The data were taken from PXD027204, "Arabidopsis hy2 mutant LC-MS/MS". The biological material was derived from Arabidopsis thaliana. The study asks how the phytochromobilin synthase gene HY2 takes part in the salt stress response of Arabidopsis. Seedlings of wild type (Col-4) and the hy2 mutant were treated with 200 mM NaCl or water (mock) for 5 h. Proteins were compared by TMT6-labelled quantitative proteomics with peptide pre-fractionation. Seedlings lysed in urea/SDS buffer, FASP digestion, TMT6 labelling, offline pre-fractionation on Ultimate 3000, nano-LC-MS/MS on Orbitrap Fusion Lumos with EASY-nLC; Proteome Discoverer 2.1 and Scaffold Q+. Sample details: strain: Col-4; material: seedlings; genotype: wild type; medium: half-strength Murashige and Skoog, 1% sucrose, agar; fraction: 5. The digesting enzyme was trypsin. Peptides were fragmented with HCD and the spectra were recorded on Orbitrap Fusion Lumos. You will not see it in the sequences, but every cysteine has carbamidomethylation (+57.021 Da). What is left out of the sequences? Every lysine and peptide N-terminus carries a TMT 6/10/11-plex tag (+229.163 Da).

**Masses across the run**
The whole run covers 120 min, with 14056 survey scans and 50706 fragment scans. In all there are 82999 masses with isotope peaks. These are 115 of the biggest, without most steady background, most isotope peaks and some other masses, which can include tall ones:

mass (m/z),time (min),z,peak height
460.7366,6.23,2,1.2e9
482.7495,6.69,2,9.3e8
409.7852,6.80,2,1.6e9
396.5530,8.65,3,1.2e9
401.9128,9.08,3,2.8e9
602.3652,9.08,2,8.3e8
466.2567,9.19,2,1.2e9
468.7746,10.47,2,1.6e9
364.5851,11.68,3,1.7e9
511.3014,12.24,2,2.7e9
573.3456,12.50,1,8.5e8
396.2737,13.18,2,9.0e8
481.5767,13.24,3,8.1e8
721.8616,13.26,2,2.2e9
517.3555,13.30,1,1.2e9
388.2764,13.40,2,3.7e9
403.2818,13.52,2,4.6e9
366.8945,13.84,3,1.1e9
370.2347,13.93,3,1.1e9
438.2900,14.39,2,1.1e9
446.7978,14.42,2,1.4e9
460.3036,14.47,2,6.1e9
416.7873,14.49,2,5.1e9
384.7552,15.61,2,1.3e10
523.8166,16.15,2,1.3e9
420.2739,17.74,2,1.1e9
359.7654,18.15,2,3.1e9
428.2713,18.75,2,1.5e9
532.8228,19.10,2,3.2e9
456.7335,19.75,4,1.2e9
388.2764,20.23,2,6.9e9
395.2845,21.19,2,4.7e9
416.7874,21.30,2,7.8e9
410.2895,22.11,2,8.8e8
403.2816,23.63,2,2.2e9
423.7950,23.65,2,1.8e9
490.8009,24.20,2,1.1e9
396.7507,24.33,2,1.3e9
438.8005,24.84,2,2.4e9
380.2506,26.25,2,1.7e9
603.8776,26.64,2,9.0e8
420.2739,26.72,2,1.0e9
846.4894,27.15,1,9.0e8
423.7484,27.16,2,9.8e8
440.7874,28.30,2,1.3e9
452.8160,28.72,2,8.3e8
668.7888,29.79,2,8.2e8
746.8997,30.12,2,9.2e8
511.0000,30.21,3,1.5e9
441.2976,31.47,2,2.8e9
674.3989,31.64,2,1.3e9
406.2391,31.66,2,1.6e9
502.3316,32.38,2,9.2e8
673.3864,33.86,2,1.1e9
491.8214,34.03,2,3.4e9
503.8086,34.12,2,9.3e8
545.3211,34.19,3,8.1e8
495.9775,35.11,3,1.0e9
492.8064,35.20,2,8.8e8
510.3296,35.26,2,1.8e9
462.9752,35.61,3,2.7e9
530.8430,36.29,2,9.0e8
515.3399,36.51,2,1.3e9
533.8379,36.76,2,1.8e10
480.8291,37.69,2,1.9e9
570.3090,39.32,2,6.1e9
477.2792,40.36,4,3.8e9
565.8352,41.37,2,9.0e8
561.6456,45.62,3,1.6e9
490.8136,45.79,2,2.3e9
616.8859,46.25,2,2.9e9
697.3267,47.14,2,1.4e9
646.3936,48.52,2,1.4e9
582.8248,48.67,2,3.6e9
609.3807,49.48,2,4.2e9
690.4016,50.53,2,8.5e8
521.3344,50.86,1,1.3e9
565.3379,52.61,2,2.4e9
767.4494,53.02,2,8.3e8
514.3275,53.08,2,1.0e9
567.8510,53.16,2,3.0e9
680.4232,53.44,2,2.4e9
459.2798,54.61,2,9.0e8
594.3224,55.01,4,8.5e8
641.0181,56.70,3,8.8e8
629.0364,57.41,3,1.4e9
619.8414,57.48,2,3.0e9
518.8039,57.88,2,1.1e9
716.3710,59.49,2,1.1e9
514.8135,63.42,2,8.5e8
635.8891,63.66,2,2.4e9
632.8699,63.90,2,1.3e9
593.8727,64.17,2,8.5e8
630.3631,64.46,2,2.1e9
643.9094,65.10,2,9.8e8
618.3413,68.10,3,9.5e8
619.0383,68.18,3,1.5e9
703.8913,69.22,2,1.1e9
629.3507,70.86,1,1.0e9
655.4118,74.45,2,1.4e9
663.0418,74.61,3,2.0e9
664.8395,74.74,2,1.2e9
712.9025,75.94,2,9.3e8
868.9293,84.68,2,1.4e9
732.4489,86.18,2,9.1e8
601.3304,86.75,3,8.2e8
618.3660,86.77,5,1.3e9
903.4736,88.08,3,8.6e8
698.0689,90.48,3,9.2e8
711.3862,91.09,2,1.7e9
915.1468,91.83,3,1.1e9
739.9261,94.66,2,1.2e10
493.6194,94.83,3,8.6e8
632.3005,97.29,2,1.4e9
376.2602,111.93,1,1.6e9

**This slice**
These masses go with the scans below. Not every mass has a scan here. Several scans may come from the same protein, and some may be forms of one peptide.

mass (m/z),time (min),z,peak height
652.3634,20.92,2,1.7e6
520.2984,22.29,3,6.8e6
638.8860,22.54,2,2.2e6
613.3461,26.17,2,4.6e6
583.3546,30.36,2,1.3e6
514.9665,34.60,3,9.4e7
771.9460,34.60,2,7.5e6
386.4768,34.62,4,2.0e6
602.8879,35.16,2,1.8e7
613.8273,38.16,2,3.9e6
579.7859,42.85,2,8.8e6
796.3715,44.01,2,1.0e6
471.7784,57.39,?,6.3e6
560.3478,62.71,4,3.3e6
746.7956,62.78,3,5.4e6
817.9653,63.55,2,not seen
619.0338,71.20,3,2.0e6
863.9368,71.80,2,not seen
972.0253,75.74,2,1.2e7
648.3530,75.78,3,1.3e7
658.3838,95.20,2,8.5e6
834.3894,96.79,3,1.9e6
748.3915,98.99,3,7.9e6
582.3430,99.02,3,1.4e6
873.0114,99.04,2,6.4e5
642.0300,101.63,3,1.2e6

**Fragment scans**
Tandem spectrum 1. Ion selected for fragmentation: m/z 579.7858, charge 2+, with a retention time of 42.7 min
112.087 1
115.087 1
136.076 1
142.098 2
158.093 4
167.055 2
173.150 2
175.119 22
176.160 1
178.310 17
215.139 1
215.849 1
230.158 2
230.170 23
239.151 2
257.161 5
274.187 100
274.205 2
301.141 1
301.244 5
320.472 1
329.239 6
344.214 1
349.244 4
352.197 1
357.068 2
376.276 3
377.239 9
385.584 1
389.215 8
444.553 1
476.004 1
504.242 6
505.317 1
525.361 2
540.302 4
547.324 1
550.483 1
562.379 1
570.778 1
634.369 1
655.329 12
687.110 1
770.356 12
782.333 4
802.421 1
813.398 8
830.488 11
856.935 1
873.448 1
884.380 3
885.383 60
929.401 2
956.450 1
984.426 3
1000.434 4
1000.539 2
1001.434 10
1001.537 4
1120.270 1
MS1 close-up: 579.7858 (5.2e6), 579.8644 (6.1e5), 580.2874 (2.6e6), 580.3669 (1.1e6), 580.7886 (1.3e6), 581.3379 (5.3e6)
Identified fragments:
mz,ion
175.119,y1+
274.187,y2+
389.215,y3+
504.242,y4+
782.333,y6+
377.239,b1+
540.302,b2+
655.329,b3+
770.356,b4+
885.383,b5+
158.093,y1-NH3+
257.161,y2-NH3+
349.244,a1+
570.778,precursor-H2O++
112.087,imm. R-NH3
136.076,imm. Y
230.170,cleaved tag
Proposed peptide: FYDDDVR 99%
From: Transducin/WD40 repeat-like superfamily protein (TWD40-2, F4KIH8)

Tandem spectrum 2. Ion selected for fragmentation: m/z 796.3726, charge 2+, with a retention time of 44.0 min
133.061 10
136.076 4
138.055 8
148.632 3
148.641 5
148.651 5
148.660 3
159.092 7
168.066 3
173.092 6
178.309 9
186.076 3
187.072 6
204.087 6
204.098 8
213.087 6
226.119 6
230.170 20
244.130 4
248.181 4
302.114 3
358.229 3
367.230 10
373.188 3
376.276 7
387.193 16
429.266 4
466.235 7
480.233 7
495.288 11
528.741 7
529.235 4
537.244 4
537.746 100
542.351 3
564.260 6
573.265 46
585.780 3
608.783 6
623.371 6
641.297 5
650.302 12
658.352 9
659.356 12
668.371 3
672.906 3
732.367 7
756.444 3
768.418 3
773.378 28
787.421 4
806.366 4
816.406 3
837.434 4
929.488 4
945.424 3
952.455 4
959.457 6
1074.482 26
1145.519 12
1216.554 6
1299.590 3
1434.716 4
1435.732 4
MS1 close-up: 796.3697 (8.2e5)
Identified fragments:
mz,ion
133.061,y1+
204.098,y2+
367.230,b1+
495.288,b2+
658.352,b3+
773.378,b4+
959.457,b5+
1074.482,b6+
537.746,b6++
1145.519,b7+
573.265,b7++
1216.554,b8+
608.783,b8++
187.072,y2-NH3+
528.741,b6-H2O++
529.235,b6-NH3++
564.260,b7-H2O++
1299.590,b9-H2O+
650.302,b9-H2O++
173.092,int. AT
226.119,int. AAT-H2O
244.130,int. AAT
302.114,int. DW
136.076,imm. Y
159.092,imm. W
230.170,cleaved tag
Proposed peptide: HQYDWDAATAAN 99%
From: Xylose isomerase (XYLA, Q9FKK7)

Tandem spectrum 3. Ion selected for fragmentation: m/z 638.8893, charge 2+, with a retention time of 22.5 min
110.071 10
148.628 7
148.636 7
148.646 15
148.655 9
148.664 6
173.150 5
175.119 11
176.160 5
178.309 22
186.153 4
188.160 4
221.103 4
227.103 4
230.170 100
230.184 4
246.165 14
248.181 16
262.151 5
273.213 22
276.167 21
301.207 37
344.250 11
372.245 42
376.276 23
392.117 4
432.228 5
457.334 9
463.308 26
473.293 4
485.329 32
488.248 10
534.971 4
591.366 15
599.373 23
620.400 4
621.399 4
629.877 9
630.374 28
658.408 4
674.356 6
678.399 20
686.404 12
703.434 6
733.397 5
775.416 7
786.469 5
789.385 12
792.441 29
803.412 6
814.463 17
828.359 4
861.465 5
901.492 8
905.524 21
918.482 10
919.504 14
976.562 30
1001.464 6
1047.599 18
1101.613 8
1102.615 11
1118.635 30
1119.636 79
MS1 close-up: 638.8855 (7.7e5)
Identified fragments:
mz,ion
376.276,y1+
463.308,y2+
591.366,y3+
678.399,y4+
792.441,y5+
905.524,y6+
976.562,y7+
301.207,b1+
372.245,b2+
485.329,b3+
599.373,b4+
686.404,b5+
814.463,b6+
901.492,b7+
775.416,y5-NH3+
273.213,a1+
344.250,a2+
457.334,a3+
658.408,a5+
786.469,a6+
629.877,precursor-H2O++
630.374,precursor-NH3++
230.170,cleaved tag
Proposed peptide: AALNSQSK 99%
From: Succinate--CoA ligase [ADP-forming] subunit alpha-2, mitochondrial (At5g23250, Q8LAD2)

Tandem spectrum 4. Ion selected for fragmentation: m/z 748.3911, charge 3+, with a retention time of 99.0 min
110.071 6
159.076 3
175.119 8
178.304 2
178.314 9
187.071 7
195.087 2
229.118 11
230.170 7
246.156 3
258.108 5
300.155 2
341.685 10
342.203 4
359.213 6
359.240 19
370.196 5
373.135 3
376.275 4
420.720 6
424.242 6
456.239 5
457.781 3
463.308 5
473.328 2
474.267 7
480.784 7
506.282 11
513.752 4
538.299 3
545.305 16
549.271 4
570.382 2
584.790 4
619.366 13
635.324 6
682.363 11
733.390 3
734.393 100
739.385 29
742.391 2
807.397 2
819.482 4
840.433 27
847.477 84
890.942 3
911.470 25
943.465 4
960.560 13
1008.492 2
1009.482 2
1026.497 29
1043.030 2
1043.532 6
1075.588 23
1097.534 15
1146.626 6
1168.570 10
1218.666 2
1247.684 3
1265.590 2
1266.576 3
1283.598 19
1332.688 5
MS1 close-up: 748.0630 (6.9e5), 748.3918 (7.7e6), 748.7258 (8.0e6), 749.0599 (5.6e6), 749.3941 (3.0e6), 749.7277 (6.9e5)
Identified fragments:
mz,ion
175.119,y1+
246.156,y2+
359.240,y3+
474.267,y4+
545.305,y5+
682.363,y6+
341.685,y6++
739.385,y7+
370.196,y7++
840.433,y8+
420.720,y8++
911.470,y9+
456.239,y9++
1026.497,y10+
513.752,y10++
1097.534,y11+
549.271,y11++
1168.570,y12+
584.790,y12++
1283.598,y13+
359.213,b1+
506.282,b2+
619.366,b3+
734.393,b4+
847.477,b5+
960.560,b6+
1075.588,b7+
1146.626,b8+
1332.688,b10+
1008.492,y10-H2O+
1265.590,y13-H2O+
1266.576,y13-NH3+
819.482,a5+
742.391,precursor-H2O+++
159.076,int. TG
187.071,int. DA
195.087,int. GH
229.118,int. LD
258.108,int. DAA
300.155,int. IDA
342.203,int. LDL
373.135,int. DAAD
110.071,imm. H
230.170,cleaved tag
Proposed peptide: EFLDLIDAADATGHADIAR 99%
From: Transducin/WD40 repeat-like superfamily protein (TWD40-2, F4KIH8)

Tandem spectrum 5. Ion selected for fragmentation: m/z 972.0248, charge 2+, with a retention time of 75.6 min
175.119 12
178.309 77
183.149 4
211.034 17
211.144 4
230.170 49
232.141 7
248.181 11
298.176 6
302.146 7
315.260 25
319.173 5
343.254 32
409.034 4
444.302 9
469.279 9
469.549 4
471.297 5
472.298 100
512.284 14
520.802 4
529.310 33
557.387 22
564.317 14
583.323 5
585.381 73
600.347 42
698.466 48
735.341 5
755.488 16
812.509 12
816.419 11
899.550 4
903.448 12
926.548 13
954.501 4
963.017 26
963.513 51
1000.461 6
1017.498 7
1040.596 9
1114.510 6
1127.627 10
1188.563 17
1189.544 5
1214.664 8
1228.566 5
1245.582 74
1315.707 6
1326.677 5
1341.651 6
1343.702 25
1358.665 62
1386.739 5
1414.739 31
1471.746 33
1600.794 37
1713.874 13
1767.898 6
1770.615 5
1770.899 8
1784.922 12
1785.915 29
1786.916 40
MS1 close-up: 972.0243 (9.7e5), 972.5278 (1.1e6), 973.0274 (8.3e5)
Identified fragments:
mz,ion
175.119,y1+
232.141,y2+
319.173,y3+
529.310,y5+
600.347,y6+
816.419,y8+
903.448,y9+
1017.498,y10+
1188.563,y12+
1245.582,y13+
1358.665,y14+
1471.746,y15+
1600.794,y16+
343.254,b1+
472.298,b2+
585.381,b3+
698.466,b4+
755.488,b5+
812.509,b6+
926.548,b7+
1040.596,b8+
1127.627,b9+
1214.664,b10+
1343.702,b11+
1414.739,b12+
302.146,y3-NH3+
512.284,y5-NH3+
583.323,y6-NH3+
1000.461,y10-NH3+
1114.510,y11-NH3+
1228.566,y13-NH3+
1341.651,y14-NH3+
1326.677,b11-NH3+
315.260,a1+
444.302,a2+
557.387,a3+
1315.707,a11+
1386.739,a12+
963.017,precursor-H2O++
963.513,precursor-NH3++
183.149,int. PL-CO
211.144,int. PL
298.176,int. PLS
230.170,cleaved tag
Proposed peptide: LEILGGNNSSEAPLSGR 99%
From: THO complex subunit 4D (ALY4, Q6NQ72)

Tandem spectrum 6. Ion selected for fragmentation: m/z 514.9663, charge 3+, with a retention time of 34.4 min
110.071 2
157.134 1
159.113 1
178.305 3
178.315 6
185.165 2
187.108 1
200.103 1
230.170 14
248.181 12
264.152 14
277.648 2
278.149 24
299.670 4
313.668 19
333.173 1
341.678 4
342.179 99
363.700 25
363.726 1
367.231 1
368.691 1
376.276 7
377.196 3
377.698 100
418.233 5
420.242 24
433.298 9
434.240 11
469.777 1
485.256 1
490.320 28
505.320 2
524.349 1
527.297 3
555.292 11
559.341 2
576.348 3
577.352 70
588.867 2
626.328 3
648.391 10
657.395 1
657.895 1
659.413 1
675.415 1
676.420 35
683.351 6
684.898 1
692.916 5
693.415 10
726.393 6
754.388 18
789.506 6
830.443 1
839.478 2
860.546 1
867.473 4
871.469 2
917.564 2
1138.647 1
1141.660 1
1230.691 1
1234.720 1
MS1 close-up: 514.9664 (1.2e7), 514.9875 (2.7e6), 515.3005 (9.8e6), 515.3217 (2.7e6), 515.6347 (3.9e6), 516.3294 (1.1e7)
Identified fragments:
mz,ion
376.276,y1+
433.298,y2+
490.320,y3+
577.352,y4+
676.420,y5+
789.506,y6+
860.546,y7+
917.564,y8+
418.233,b2+
555.292,b3+
278.149,b3++
626.328,b4+
313.668,b4++
683.351,b5+
342.179,b5++
754.388,b6+
377.698,b6++
867.473,b7+
434.240,b7++
559.341,y4-H2O+
333.173,b5-H2O++
368.691,b6-H2O++
726.393,a6+
839.478,a7+
159.113,int. VS-CO
187.108,int. VS
200.103,int. AGA
110.071,imm. H
230.170,cleaved tag
Proposed peptide: MGHAGAIVSGGK 99%
From: Succinate--CoA ligase [ADP-forming] subunit alpha-2, mitochondrial (At5g23250, Q8LAD2) (or a close relative)

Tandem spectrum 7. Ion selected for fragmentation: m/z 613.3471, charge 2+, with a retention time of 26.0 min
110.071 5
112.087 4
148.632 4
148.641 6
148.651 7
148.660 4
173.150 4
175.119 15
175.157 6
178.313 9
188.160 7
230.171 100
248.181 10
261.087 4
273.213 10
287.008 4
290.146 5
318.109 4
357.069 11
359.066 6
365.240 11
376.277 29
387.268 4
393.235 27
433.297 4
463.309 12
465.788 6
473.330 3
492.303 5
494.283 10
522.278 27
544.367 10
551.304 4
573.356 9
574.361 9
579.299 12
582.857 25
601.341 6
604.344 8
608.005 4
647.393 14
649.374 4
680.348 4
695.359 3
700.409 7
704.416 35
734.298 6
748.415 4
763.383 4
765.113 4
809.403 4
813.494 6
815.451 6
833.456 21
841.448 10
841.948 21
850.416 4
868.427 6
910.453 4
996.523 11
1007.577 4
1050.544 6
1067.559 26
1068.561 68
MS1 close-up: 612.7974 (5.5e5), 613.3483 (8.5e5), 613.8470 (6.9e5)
Identified fragments:
mz,ion
376.277,y1+
463.309,y2+
647.393,y4+
704.416,y5+
833.456,y6+
393.235,b1+
522.278,b2+
579.299,b3+
763.383,b5+
850.416,b6+
815.451,y6-H2O+
365.240,a1+
494.283,a2+
551.304,a3+
604.344,precursor-H2O++
230.171,cleaved tag
Proposed peptide: YEGPSSK 95%
From: Xylose isomerase (XYLA, Q9FKK7)

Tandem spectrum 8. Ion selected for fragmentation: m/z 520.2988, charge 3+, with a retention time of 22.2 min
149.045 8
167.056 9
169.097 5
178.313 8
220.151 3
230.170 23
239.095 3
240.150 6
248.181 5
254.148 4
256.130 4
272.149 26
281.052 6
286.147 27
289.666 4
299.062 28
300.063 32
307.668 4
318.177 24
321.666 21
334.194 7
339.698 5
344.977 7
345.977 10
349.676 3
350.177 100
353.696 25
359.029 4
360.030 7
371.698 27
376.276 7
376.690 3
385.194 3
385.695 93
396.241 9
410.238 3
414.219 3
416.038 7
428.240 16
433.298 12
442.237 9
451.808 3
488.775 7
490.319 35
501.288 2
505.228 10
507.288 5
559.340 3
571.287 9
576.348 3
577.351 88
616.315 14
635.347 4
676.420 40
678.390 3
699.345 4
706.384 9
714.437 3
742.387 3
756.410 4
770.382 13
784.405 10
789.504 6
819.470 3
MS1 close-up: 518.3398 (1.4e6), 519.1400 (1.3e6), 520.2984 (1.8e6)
Against scan 6, this peptide measures about 16.00 Da heavier. The peaks in common include that scan's y1+, y2+, y3+, y4+, y5+ and y6+. Moved by the same mass, divided by the ion's charge: that scan's b3+ to 571.287, b3++ to 286.147, b4++ to 321.666, b5+ to 699.345, b5++ to 350.177.
Identified fragments:
mz,ion
376.276,y1+
433.298,y2+
490.319,y3+
577.351,y4+
676.420,y5+
789.504,y6+
571.287,b3+
286.147,b3++
321.666,b4++
699.345,b5+
350.177,b5++
770.382,b6+
385.695,b6++
442.237,b7++
559.340,y4-H2O+
507.288,b3-CH4SO+
635.347,b5-CH4SO+
706.384,b6-CH4SO+
376.690,b6-H2O++
819.470,b7-CH4SO+
742.387,a6+
230.170,cleaved tag
Proposed peptide: M(ox)GHAGAIVSGGK 99%
From: Succinate--CoA ligase [ADP-forming] subunit alpha-2, mitochondrial (At5g23250, Q8LAD2) (or a close relative)

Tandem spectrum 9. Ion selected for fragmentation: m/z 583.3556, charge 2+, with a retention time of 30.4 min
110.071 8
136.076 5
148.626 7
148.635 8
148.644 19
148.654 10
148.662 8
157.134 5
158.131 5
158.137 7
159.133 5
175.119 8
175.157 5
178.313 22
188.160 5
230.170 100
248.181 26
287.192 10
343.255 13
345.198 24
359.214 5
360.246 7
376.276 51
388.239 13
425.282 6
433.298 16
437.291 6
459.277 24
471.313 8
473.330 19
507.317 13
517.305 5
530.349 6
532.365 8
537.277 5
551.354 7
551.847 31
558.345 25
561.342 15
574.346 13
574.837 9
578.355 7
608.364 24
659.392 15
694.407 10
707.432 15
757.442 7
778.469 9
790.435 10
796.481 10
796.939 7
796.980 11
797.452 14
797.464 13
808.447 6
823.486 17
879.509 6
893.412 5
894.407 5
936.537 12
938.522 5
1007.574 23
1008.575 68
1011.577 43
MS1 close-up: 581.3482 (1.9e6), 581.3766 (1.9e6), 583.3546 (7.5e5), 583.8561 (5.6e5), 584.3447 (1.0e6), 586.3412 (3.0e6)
Identified fragments:
mz,ion
376.276,y1+
507.317,y2+
608.364,y3+
707.432,y4+
778.469,y5+
879.509,y6+
287.192,b1+
388.239,b2+
459.277,b3+
558.345,b4+
659.392,b5+
790.435,b6+
360.246,a2+
530.349,a4+
574.346,precursor-H2O++
574.837,precursor-NH3++
230.170,cleaved tag
Proposed peptide: GTAVTMK 99%
From: hypothetical protein (At5g58640, A0A7G2FHA4)

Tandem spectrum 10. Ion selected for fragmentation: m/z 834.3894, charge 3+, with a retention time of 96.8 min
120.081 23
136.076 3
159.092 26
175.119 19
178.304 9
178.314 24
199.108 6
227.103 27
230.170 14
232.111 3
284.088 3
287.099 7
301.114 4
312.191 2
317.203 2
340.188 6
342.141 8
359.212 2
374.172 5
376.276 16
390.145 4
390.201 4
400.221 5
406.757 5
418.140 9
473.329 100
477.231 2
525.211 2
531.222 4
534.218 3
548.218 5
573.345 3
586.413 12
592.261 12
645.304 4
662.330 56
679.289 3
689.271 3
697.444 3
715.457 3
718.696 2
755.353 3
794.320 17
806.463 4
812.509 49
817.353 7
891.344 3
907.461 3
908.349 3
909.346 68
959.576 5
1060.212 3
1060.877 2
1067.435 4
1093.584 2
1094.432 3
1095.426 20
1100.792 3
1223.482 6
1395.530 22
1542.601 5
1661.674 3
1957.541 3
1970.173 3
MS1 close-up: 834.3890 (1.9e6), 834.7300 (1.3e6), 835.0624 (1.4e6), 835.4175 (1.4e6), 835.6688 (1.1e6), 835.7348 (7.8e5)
Identified fragments:
mz,ion
376.276,y1+
473.329,y2+
586.413,y3+
715.457,y4+
812.509,y5+
406.757,y5++
959.576,y6+
390.201,b1+
477.231,b2+
592.261,b3+
679.289,b4+
794.320,b5+
909.346,b6+
1095.426,b7+
1223.482,b8+
1395.530,b10+
1542.601,b11+
697.444,y4-H2O+
891.344,b6-H2O+
1067.435,a7+
199.108,int. PE-CO
227.103,int. PE
301.114,int. QGD
340.188,int. PEI
374.172,int. FPE
120.081,imm. F
159.092,imm. W
230.170,cleaved tag
Proposed peptide: CSDSDDWQGDFFPEIPK 90%
From: Xylose isomerase (XYLA, Q9FKK7)

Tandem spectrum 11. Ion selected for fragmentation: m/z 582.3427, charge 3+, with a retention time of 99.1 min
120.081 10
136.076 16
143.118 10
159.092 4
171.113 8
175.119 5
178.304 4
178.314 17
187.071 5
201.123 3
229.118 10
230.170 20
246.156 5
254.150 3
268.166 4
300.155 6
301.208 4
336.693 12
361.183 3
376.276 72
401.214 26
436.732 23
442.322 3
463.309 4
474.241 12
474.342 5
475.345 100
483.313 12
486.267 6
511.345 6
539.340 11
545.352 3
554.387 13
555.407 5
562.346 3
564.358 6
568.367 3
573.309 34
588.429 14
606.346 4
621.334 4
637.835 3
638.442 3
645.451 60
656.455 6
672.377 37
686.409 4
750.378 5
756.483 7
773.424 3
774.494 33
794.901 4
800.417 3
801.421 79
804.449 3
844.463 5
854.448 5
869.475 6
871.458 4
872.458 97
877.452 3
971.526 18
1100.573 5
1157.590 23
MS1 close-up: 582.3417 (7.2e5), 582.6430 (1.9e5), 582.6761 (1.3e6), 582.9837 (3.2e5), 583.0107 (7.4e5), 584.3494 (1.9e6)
Identified fragments:
mz,ion
376.276,y1+
475.345,y2+
588.429,y3+
645.451,y4+
774.494,y5+
474.241,b2+
573.309,b3+
672.377,b4+
801.421,b5+
872.458,b6+
971.526,b7+
1100.573,b8+
1157.590,b9+
756.483,y5-H2O+
854.448,b6-H2O+
773.424,a5+
844.463,a6+
143.118,int. AV-CO
171.113,int. AV
187.071,int. EG
201.123,int. VE-CO
229.118,int. VE
300.155,int. VEA
230.170,cleaved tag
Proposed peptide: EDVVEAVEGIVK 99%
From: Transducin/WD40 repeat-like superfamily protein (TWD40-2, F4KIH8)

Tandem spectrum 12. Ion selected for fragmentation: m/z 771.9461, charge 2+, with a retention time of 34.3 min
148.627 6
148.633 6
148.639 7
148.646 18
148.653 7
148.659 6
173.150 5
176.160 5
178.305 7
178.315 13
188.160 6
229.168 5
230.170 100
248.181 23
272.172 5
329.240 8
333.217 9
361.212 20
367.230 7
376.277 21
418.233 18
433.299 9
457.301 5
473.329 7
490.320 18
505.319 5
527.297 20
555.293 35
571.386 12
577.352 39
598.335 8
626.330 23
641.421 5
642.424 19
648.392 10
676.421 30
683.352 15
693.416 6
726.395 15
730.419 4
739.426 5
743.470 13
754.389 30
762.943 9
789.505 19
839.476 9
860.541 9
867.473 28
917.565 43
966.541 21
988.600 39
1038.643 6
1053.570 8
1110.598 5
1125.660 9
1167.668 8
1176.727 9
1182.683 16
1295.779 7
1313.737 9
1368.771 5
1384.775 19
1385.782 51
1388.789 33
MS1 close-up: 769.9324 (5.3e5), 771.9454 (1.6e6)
Same neutral mass as scan 6, in a different charge state and at about the same time. Shared peaks include that scan's y1+, y2+, y3+, y4+, y5+, y6+, y7+ and y8+.
Identified fragments:
mz,ion
376.277,y1+
433.299,y2+
490.320,y3+
577.352,y4+
676.421,y5+
789.505,y6+
860.541,y7+
917.565,y8+
988.600,y9+
1125.660,y10+
1182.683,y11+
361.212,b1+
418.233,b2+
555.293,b3+
626.330,b4+
683.352,b5+
754.389,b6+
867.473,b7+
966.541,b8+
1053.570,b9+
1110.598,b10+
333.217,a1+
598.335,a4+
726.395,a6+
839.476,a7+
762.943,precursor-H2O++
230.170,cleaved tag
Proposed peptide: MGHAGAIVSGGK 99%
From: Succinate--CoA ligase [ADP-forming] subunit alpha-2, mitochondrial (At5g23250, Q8LAD2) (or a close relative)

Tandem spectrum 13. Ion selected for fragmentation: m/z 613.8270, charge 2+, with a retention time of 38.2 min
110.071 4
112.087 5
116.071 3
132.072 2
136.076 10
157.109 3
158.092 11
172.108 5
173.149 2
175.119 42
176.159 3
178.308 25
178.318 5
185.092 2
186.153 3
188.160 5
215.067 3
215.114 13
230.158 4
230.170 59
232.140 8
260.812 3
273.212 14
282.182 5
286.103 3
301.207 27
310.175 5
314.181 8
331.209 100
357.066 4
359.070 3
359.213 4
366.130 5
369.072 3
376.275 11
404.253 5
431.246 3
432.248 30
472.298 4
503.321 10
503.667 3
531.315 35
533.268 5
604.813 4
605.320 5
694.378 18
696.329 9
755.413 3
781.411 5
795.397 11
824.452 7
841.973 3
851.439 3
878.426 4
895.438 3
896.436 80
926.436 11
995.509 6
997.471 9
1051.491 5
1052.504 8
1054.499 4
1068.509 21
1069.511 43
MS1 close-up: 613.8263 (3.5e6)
Identified fragments:
mz,ion
175.119,y1+
232.140,y2+
331.209,y3+
533.268,y5+
696.329,y6+
795.397,y7+
926.436,y8+
301.207,b1+
432.248,b2+
531.315,b3+
694.378,b4+
781.411,b5+
896.436,b6+
995.509,b7+
157.109,y1-H2O+
158.092,y1-NH3+
215.114,y2-NH3+
314.181,y3-NH3+
878.426,b6-H2O+
273.212,a1+
404.253,a2+
503.321,a3+
604.813,precursor-H2O++
366.130,int. YSD
112.087,imm. R-NH3
136.076,imm. Y
230.170,cleaved tag
605.320,precursor-H2O++ M+1
Proposed peptide: AMVYSDVGR 99%
From: Exosome complex component RRP41-like (RRP41L, A2RVK7)

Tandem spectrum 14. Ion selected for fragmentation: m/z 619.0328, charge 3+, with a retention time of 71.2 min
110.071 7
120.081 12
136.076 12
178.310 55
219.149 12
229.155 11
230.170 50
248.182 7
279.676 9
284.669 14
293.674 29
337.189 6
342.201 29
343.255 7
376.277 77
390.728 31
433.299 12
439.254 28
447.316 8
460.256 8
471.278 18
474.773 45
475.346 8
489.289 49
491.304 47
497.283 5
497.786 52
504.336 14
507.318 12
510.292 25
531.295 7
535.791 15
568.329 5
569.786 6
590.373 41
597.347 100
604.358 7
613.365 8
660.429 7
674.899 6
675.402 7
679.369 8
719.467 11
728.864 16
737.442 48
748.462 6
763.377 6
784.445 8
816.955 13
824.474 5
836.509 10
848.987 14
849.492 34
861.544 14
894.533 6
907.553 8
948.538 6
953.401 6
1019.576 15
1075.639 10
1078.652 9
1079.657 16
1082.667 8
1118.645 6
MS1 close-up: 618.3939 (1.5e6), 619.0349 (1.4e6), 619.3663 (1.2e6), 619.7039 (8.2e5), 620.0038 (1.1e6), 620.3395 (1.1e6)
Identified fragments:
mz,ion
376.277,y1+
491.304,y2+
590.373,y3+
737.442,y4+
836.509,y5+
907.553,y6+
1075.639,y8+
489.289,b3+
948.538,b8+
1019.576,b9+
1118.645,b10+
674.899,y11-H2O++
471.278,b3-H2O+
568.329,b4-H2O+
337.189,int. PPAA
460.256,int. PPPPA
531.295,int. PPPPAA
120.081,imm. F
230.170,cleaved tag
675.402,y11-H2O++ M+1
Proposed peptide: GTTPPPPAAVFVDK 99%
From: Succinate--CoA ligase [ADP-forming] subunit alpha-2, mitochondrial (At5g23250, Q8LAD2)

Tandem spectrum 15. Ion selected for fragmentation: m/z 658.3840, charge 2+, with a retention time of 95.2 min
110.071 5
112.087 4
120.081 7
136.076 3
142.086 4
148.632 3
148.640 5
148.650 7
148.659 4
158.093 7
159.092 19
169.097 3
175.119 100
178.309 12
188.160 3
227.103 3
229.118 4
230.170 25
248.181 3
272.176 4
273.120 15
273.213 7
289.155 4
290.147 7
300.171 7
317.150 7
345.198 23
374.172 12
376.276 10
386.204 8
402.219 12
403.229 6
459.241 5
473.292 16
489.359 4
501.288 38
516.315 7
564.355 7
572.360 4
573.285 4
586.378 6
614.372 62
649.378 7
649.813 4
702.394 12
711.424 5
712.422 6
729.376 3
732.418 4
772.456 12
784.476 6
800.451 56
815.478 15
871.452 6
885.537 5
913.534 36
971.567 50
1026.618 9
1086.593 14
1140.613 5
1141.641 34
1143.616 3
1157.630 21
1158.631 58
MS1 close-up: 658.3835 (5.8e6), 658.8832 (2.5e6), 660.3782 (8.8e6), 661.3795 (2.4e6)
Identified fragments:
mz,ion
175.119,y1+
290.147,y2+
403.229,y3+
516.315,y4+
702.394,y5+
815.478,y6+
971.567,y8+
345.198,b1+
402.219,b2+
501.288,b3+
614.372,b4+
800.451,b5+
913.534,b6+
1026.618,b7+
1141.641,b8+
158.093,y1-NH3+
273.120,y2-NH3+
386.204,y3-NH3+
473.292,a3+
586.378,a4+
772.456,a5+
885.537,a6+
649.378,precursor-H2O++
229.118,int. ID
272.176,int. LW-CO
300.171,int. LW
112.087,imm. R-NH3
159.092,imm. W
230.170,cleaved tag
Proposed peptide: DGVLWLIDR 99%
From: Transducin/WD40 repeat-like superfamily protein (TWD40-2, F4KIH8)

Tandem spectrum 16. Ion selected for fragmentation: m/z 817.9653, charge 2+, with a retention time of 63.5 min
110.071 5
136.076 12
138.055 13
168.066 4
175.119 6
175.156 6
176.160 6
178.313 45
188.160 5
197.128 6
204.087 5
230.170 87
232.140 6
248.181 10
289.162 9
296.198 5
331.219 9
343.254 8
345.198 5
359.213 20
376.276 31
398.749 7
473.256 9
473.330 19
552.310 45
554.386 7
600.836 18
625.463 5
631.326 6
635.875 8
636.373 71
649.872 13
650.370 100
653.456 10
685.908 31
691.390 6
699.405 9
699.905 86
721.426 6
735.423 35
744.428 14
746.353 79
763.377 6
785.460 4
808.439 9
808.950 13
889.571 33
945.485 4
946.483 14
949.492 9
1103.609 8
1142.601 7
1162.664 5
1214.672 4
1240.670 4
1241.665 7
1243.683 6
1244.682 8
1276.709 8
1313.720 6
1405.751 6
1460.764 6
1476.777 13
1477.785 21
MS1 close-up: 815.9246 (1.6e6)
Identified fragments:
mz,ion
889.571,y6+
1162.664,y9+
1276.709,y10+
359.213,b1+
473.256,b2+
631.326,b4+
746.353,b5+
1103.609,b6+
552.310,b6++
600.836,b7++
650.370,b8++
699.905,b9++
735.423,b10++
691.390,b9-NH3++
331.219,a1+
808.950,precursor-H2O++
197.128,int. PV
296.198,int. PVV
554.386,int. KPV
653.456,int. KPVV
230.170,cleaved tag
Proposed peptide: ENGTDKPVVAF 99%
From: Succinate--CoA ligase [ADP-forming] subunit alpha-2, mitochondrial (At5g23250, Q8LAD2)

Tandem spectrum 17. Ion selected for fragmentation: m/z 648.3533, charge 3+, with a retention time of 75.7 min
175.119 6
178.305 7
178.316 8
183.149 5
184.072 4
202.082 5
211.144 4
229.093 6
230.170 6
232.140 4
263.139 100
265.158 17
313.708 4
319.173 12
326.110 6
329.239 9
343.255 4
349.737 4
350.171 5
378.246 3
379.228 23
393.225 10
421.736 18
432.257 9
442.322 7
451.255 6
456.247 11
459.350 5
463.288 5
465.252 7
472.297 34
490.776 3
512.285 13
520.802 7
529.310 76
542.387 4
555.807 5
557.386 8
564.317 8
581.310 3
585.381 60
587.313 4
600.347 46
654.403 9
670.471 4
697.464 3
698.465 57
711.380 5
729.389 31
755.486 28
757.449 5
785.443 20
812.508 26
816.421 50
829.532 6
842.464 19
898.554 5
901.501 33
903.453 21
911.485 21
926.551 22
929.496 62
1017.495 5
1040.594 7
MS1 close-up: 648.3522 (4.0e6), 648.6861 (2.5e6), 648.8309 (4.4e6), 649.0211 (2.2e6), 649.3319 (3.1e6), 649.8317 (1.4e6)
Same neutral mass as scan 5, at another charge and at about the same time. Shared peaks include scan 5's y1+, y2+, y3+, y5+, y6+, y8+, y9+ and y10+.
Identified fragments:
mz,ion
175.119,y1+
232.140,y2+
319.173,y3+
432.257,y4+
529.310,y5+
265.158,y5++
600.347,y6+
729.389,y7+
816.421,y8+
903.453,y9+
1017.495,y10+
343.255,b1+
472.297,b2+
585.381,b3+
698.465,b4+
755.486,b5+
812.508,b6+
926.551,b7+
1040.594,b8+
512.285,y5-NH3+
711.380,y7-H2O+
557.386,a3+
670.471,a4+
898.554,a7+
183.149,int. PL-CO
184.072,int. NS-H2O
202.082,int. NS
211.144,int. PL
229.093,int. NN
230.170,cleaved tag
Proposed peptide: LEILGGNNSSEAPLSGR 99%
From: THO complex subunit 4D (ALY4, Q6NQ72)

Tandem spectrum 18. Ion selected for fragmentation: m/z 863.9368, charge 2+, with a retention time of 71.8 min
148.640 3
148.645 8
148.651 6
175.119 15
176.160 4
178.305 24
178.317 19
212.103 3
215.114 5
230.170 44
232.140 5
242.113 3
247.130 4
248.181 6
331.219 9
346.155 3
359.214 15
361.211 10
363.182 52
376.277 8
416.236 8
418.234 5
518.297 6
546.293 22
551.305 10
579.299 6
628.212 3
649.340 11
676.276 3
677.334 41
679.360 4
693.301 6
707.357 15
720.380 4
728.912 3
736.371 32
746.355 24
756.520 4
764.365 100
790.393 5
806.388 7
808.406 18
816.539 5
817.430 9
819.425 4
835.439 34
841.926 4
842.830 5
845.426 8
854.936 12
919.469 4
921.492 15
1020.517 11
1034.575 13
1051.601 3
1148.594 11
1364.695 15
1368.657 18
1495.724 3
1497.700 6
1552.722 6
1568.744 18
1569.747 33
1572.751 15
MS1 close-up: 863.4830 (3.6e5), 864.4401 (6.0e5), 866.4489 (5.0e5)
Identified fragments:
mz,ion
175.119,y1+
232.140,y2+
363.182,y3+
693.301,y6+
806.388,y7+
919.469,y8+
1020.517,y9+
1368.657,y12+
359.214,b1+
416.236,b2+
579.299,b3+
707.357,b4+
808.406,b5+
921.492,b6+
1034.575,b7+
1364.695,b10+
1495.724,b11+
215.114,y2-NH3+
346.155,y3-NH3+
676.276,y6-NH3+
790.393,b5-H2O+
331.219,a1+
551.305,a3+
679.360,a4+
854.936,precursor-H2O++
230.170,cleaved tag
Proposed peptide: EGYQTLLNTDMGR 99%
From: Xylose isomerase (XYLA, Q9FKK7)

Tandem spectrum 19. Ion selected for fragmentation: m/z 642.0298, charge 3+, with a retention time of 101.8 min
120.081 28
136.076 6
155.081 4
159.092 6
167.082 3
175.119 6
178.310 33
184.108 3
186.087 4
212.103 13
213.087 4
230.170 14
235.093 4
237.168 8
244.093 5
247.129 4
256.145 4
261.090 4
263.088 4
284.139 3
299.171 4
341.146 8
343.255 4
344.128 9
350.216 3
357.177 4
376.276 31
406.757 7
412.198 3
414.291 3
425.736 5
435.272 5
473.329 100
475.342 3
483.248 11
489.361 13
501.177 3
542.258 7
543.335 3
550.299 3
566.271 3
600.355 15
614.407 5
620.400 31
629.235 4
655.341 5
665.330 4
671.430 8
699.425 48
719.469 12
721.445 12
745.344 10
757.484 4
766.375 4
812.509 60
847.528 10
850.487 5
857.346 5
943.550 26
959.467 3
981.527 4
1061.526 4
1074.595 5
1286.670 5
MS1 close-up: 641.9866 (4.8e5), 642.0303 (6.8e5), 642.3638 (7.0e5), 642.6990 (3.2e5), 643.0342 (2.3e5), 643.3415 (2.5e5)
Identified fragments:
mz,ion
376.276,y1+
473.329,y2+
237.168,y2++
620.400,y3+
721.445,y4+
850.487,y5+
981.527,y6+
414.291,b2+
543.335,b3+
600.355,b4+
699.425,b5+
812.509,b6+
943.550,b7+
1074.595,b8+
1286.670,b10-H2O+
671.430,a5+
235.093,int. MM-CO
261.090,int. ME
263.088,int. MM
120.081,imm. F
230.170,cleaved tag
Proposed peptide: ALEGVIMMETFPK 98%
From: Exosome complex component RRP41-like (RRP41L, A2RVK7)

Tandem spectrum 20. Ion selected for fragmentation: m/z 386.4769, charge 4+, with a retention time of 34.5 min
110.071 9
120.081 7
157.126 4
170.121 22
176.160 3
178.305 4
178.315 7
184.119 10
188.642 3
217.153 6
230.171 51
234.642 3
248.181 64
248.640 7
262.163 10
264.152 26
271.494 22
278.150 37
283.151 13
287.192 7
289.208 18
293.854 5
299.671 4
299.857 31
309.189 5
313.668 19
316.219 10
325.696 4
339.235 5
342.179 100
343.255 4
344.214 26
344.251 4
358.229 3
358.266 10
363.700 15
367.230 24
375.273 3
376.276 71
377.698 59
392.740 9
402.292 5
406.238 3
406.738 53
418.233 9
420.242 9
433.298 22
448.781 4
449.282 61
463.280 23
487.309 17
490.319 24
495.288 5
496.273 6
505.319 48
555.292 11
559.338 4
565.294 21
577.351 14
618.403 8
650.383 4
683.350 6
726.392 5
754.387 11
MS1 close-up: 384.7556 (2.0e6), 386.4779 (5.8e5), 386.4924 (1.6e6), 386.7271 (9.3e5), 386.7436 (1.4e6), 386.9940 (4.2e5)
Same neutral mass as scan 12, in a different charge state and at about the same time. Recurring here: that scan's b2+, b3+, b5+, b6+, y1+, y2+, y3+ and y4+.
Identified fragments:
mz,ion
376.276,y1+
188.642,y1++
433.298,y2+
217.153,y2++
490.319,y3+
577.351,y4+
418.233,b2+
555.292,b3+
278.150,b3++
313.668,b4++
683.350,b5+
342.179,b5++
754.387,b6+
377.698,b6++
358.266,y1-H2O+
559.338,y4-H2O+
726.392,a6+
110.071,imm. H
230.171,cleaved tag
Proposed peptide: MGHAGAIVSGGK 99%
From: Succinate--CoA ligase [ADP-forming] subunit alpha-2, mitochondrial (At5g23250, Q8LAD2) (or a close relative)

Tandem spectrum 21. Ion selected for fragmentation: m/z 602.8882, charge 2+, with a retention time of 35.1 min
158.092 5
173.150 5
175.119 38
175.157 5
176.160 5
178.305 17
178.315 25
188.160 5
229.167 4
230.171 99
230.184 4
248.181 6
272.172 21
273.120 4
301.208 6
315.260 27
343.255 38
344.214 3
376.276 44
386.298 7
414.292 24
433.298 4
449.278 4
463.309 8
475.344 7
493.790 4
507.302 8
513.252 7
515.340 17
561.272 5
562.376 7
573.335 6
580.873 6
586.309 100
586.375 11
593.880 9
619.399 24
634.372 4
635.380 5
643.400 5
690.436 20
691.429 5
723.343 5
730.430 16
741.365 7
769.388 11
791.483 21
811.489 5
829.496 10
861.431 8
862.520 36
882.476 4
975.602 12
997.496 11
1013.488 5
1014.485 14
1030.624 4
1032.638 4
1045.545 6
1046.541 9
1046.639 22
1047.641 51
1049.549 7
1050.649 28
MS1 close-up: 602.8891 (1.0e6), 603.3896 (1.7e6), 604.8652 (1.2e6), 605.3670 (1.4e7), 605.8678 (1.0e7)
Identified fragments:
mz,ion
376.276,y1+
475.344,y2+
562.376,y3+
619.399,y4+
690.436,y5+
791.483,y6+
862.520,y7+
343.255,b1+
414.292,b2+
515.340,b3+
586.375,b4+
643.400,b5+
730.430,b6+
829.496,b7+
811.489,b7-H2O+
315.260,a1+
386.298,a2+
593.880,precursor-H2O++
230.171,cleaved tag
Proposed peptide: LATAGSVK 99%
From: Transducin/WD40 repeat-like superfamily protein (TWD40-2, F4KIH8)

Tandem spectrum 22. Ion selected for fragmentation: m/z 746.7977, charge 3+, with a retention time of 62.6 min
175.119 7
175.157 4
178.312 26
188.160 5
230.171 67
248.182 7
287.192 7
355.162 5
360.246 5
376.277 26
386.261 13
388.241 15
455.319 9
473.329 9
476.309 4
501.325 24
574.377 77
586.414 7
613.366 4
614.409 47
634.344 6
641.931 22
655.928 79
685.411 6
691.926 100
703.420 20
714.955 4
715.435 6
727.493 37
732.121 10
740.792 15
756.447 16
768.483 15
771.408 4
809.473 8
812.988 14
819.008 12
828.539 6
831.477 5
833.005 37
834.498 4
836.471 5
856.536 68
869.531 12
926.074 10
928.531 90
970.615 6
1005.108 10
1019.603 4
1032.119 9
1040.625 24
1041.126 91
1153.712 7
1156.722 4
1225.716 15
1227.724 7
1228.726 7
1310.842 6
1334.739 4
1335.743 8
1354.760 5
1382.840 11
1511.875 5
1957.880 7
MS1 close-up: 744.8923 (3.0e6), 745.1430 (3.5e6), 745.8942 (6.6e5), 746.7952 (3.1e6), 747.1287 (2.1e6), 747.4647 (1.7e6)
Identified fragments:
mz,ion
376.277,y1+
574.377,y3+
703.420,y4+
831.477,y5+
928.531,y6+
1382.840,y8+
691.926,y8++
1511.875,y9+
756.447,y9++
812.988,y10++
869.531,y11++
926.074,y12++
287.192,b1+
388.241,b2+
501.325,b3+
614.409,b4+
727.493,b5+
856.536,b6+
1310.842,b8+
655.928,b8++
768.483,b10++
833.005,b11++
685.411,y4-H2O+
360.246,a2+
473.329,a3+
586.414,a4+
828.539,a6+
740.792,precursor-H2O+++
355.162,int. PQE
455.319,int. PK
809.473,int. PKPQE
230.171,cleaved tag
Proposed peptide: GTLLIEPKPQEPTK 98%
From: Xylose isomerase (XYLA, Q9FKK7)

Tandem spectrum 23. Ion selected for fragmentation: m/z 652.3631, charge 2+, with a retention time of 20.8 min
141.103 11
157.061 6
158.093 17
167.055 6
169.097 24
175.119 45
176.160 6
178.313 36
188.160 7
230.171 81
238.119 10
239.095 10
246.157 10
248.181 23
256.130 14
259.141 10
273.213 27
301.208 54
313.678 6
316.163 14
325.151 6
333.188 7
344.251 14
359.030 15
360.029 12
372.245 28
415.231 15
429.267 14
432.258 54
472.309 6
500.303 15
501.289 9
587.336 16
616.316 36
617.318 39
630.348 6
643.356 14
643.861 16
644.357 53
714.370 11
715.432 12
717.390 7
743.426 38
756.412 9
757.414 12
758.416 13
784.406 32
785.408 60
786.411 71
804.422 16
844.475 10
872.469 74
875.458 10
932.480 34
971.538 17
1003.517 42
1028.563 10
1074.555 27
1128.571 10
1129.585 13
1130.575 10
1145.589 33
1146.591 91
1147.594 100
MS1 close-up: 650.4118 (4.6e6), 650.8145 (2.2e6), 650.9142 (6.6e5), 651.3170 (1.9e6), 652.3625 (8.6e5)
Identified fragments:
mz,ion
175.119,y1+
333.188,y3+
432.258,y4+
717.390,y7+
804.422,y8+
875.458,y9+
932.480,y10+
1003.517,y11+
301.208,b1+
372.245,b2+
429.267,b3+
500.303,b4+
587.336,b5+
644.357,b6+
743.426,b7+
872.469,b8+
971.538,b9+
1028.563,b10+
158.093,y1-NH3+
259.141,y2-NH3+
316.163,y3-NH3+
415.231,y4-NH3+
786.411,y8-H2O+
273.213,a1+
344.251,a2+
472.309,a4+
715.432,a7+
844.475,a8+
643.356,precursor-H2O++
230.171,cleaved tag
643.861,precursor-H2O++ M+1
Proposed peptide: AAGASGVEVGTR 99%
From: THO complex subunit 4D (ALY4, Q6NQ72)

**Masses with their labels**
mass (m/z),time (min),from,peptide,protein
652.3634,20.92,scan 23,AAGASGVEVGTR,ALY4
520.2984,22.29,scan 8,M(ox)GHAGAIVSGGK,At5g23250 (or a close relative)
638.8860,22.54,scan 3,AALNSQSK,At5g23250
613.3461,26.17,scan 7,YEGPSSK,XYLA
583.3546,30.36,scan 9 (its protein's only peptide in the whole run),GTAVTMK,hypothetical protein (A0A7G2FHA4) (rests on one peptide)
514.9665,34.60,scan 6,MGHAGAIVSGGK,At5g23250 (or a close relative)
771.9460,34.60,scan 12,MGHAGAIVSGGK,At5g23250 (or a close relative)
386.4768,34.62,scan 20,MGHAGAIVSGGK,At5g23250 (or a close relative)
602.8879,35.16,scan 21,LATAGSVK,TWD40-2
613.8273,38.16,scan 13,AMVYSDVGR,RRP41L
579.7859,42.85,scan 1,FYDDDVR,TWD40-2
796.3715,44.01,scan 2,HQYDWDAATAAN,XYLA
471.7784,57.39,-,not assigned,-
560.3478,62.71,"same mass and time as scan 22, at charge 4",GTLLIEPKPQEPTK,XYLA
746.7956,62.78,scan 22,GTLLIEPKPQEPTK,XYLA
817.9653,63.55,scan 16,ENGTDKPVVAF,At5g23250
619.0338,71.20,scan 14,GTTPPPPAAVFVDK,At5g23250
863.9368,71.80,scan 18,EGYQTLLNTDMGR,XYLA
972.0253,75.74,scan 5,LEILGGNNSSEAPLSGR,ALY4
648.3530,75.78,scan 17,LEILGGNNSSEAPLSGR,ALY4
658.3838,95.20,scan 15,DGVLWLIDR,TWD40-2
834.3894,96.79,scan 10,CSDSDDWQGDFFPEIPK,XYLA
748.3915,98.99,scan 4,EFLDLIDAADATGHADIAR,TWD40-2
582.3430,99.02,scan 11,EDVVEAVEGIVK,TWD40-2
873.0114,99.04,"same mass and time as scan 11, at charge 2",EDVVEAVEGIVK,TWD40-2
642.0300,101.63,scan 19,ALEGVIMMETFPK,RRP41L

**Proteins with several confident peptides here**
- Scans 1, 4, 11, 15 and 21: 5 peptides of Transducin/WD40 repeat-like superfamily protein (TWD40-2, F4KIH8). These scans cover residues 92-98, 877-885, 999-1010, 1014-1032 and 1038-1045 of its 1377 residues.
- Scans 2, 7, 10, 18 and 22: 5 peptides of Xylose isomerase (XYLA, Q9FKK7). These scans cover residues 35-51, 54-60, 233-245 and 268-293 of its 477 residues.
- Scans 3, 6, 8, 12, 14, 16 and 20: 4 peptides of Succinate--CoA ligase [ADP-forming] subunit alpha-2, mitochondrial (At5g23250, Q8LAD2). These scans cover residues 38-51, 154-161, 269-279 and 291-302 of its 341 residues. 1 of the peptides could also come from a close relative.
- Scans 5, 17 and 23: 2 peptides of THO complex subunit 4D (ALY4, Q6NQ72). These scans cover residues 83-94 and 165-181 of its 288 residues.
- Scans 13 and 19: 2 peptides of Exosome complex component RRP41-like (RRP41L, A2RVK7). These scans cover residues 82-90 and 121-133 of its 256 residues.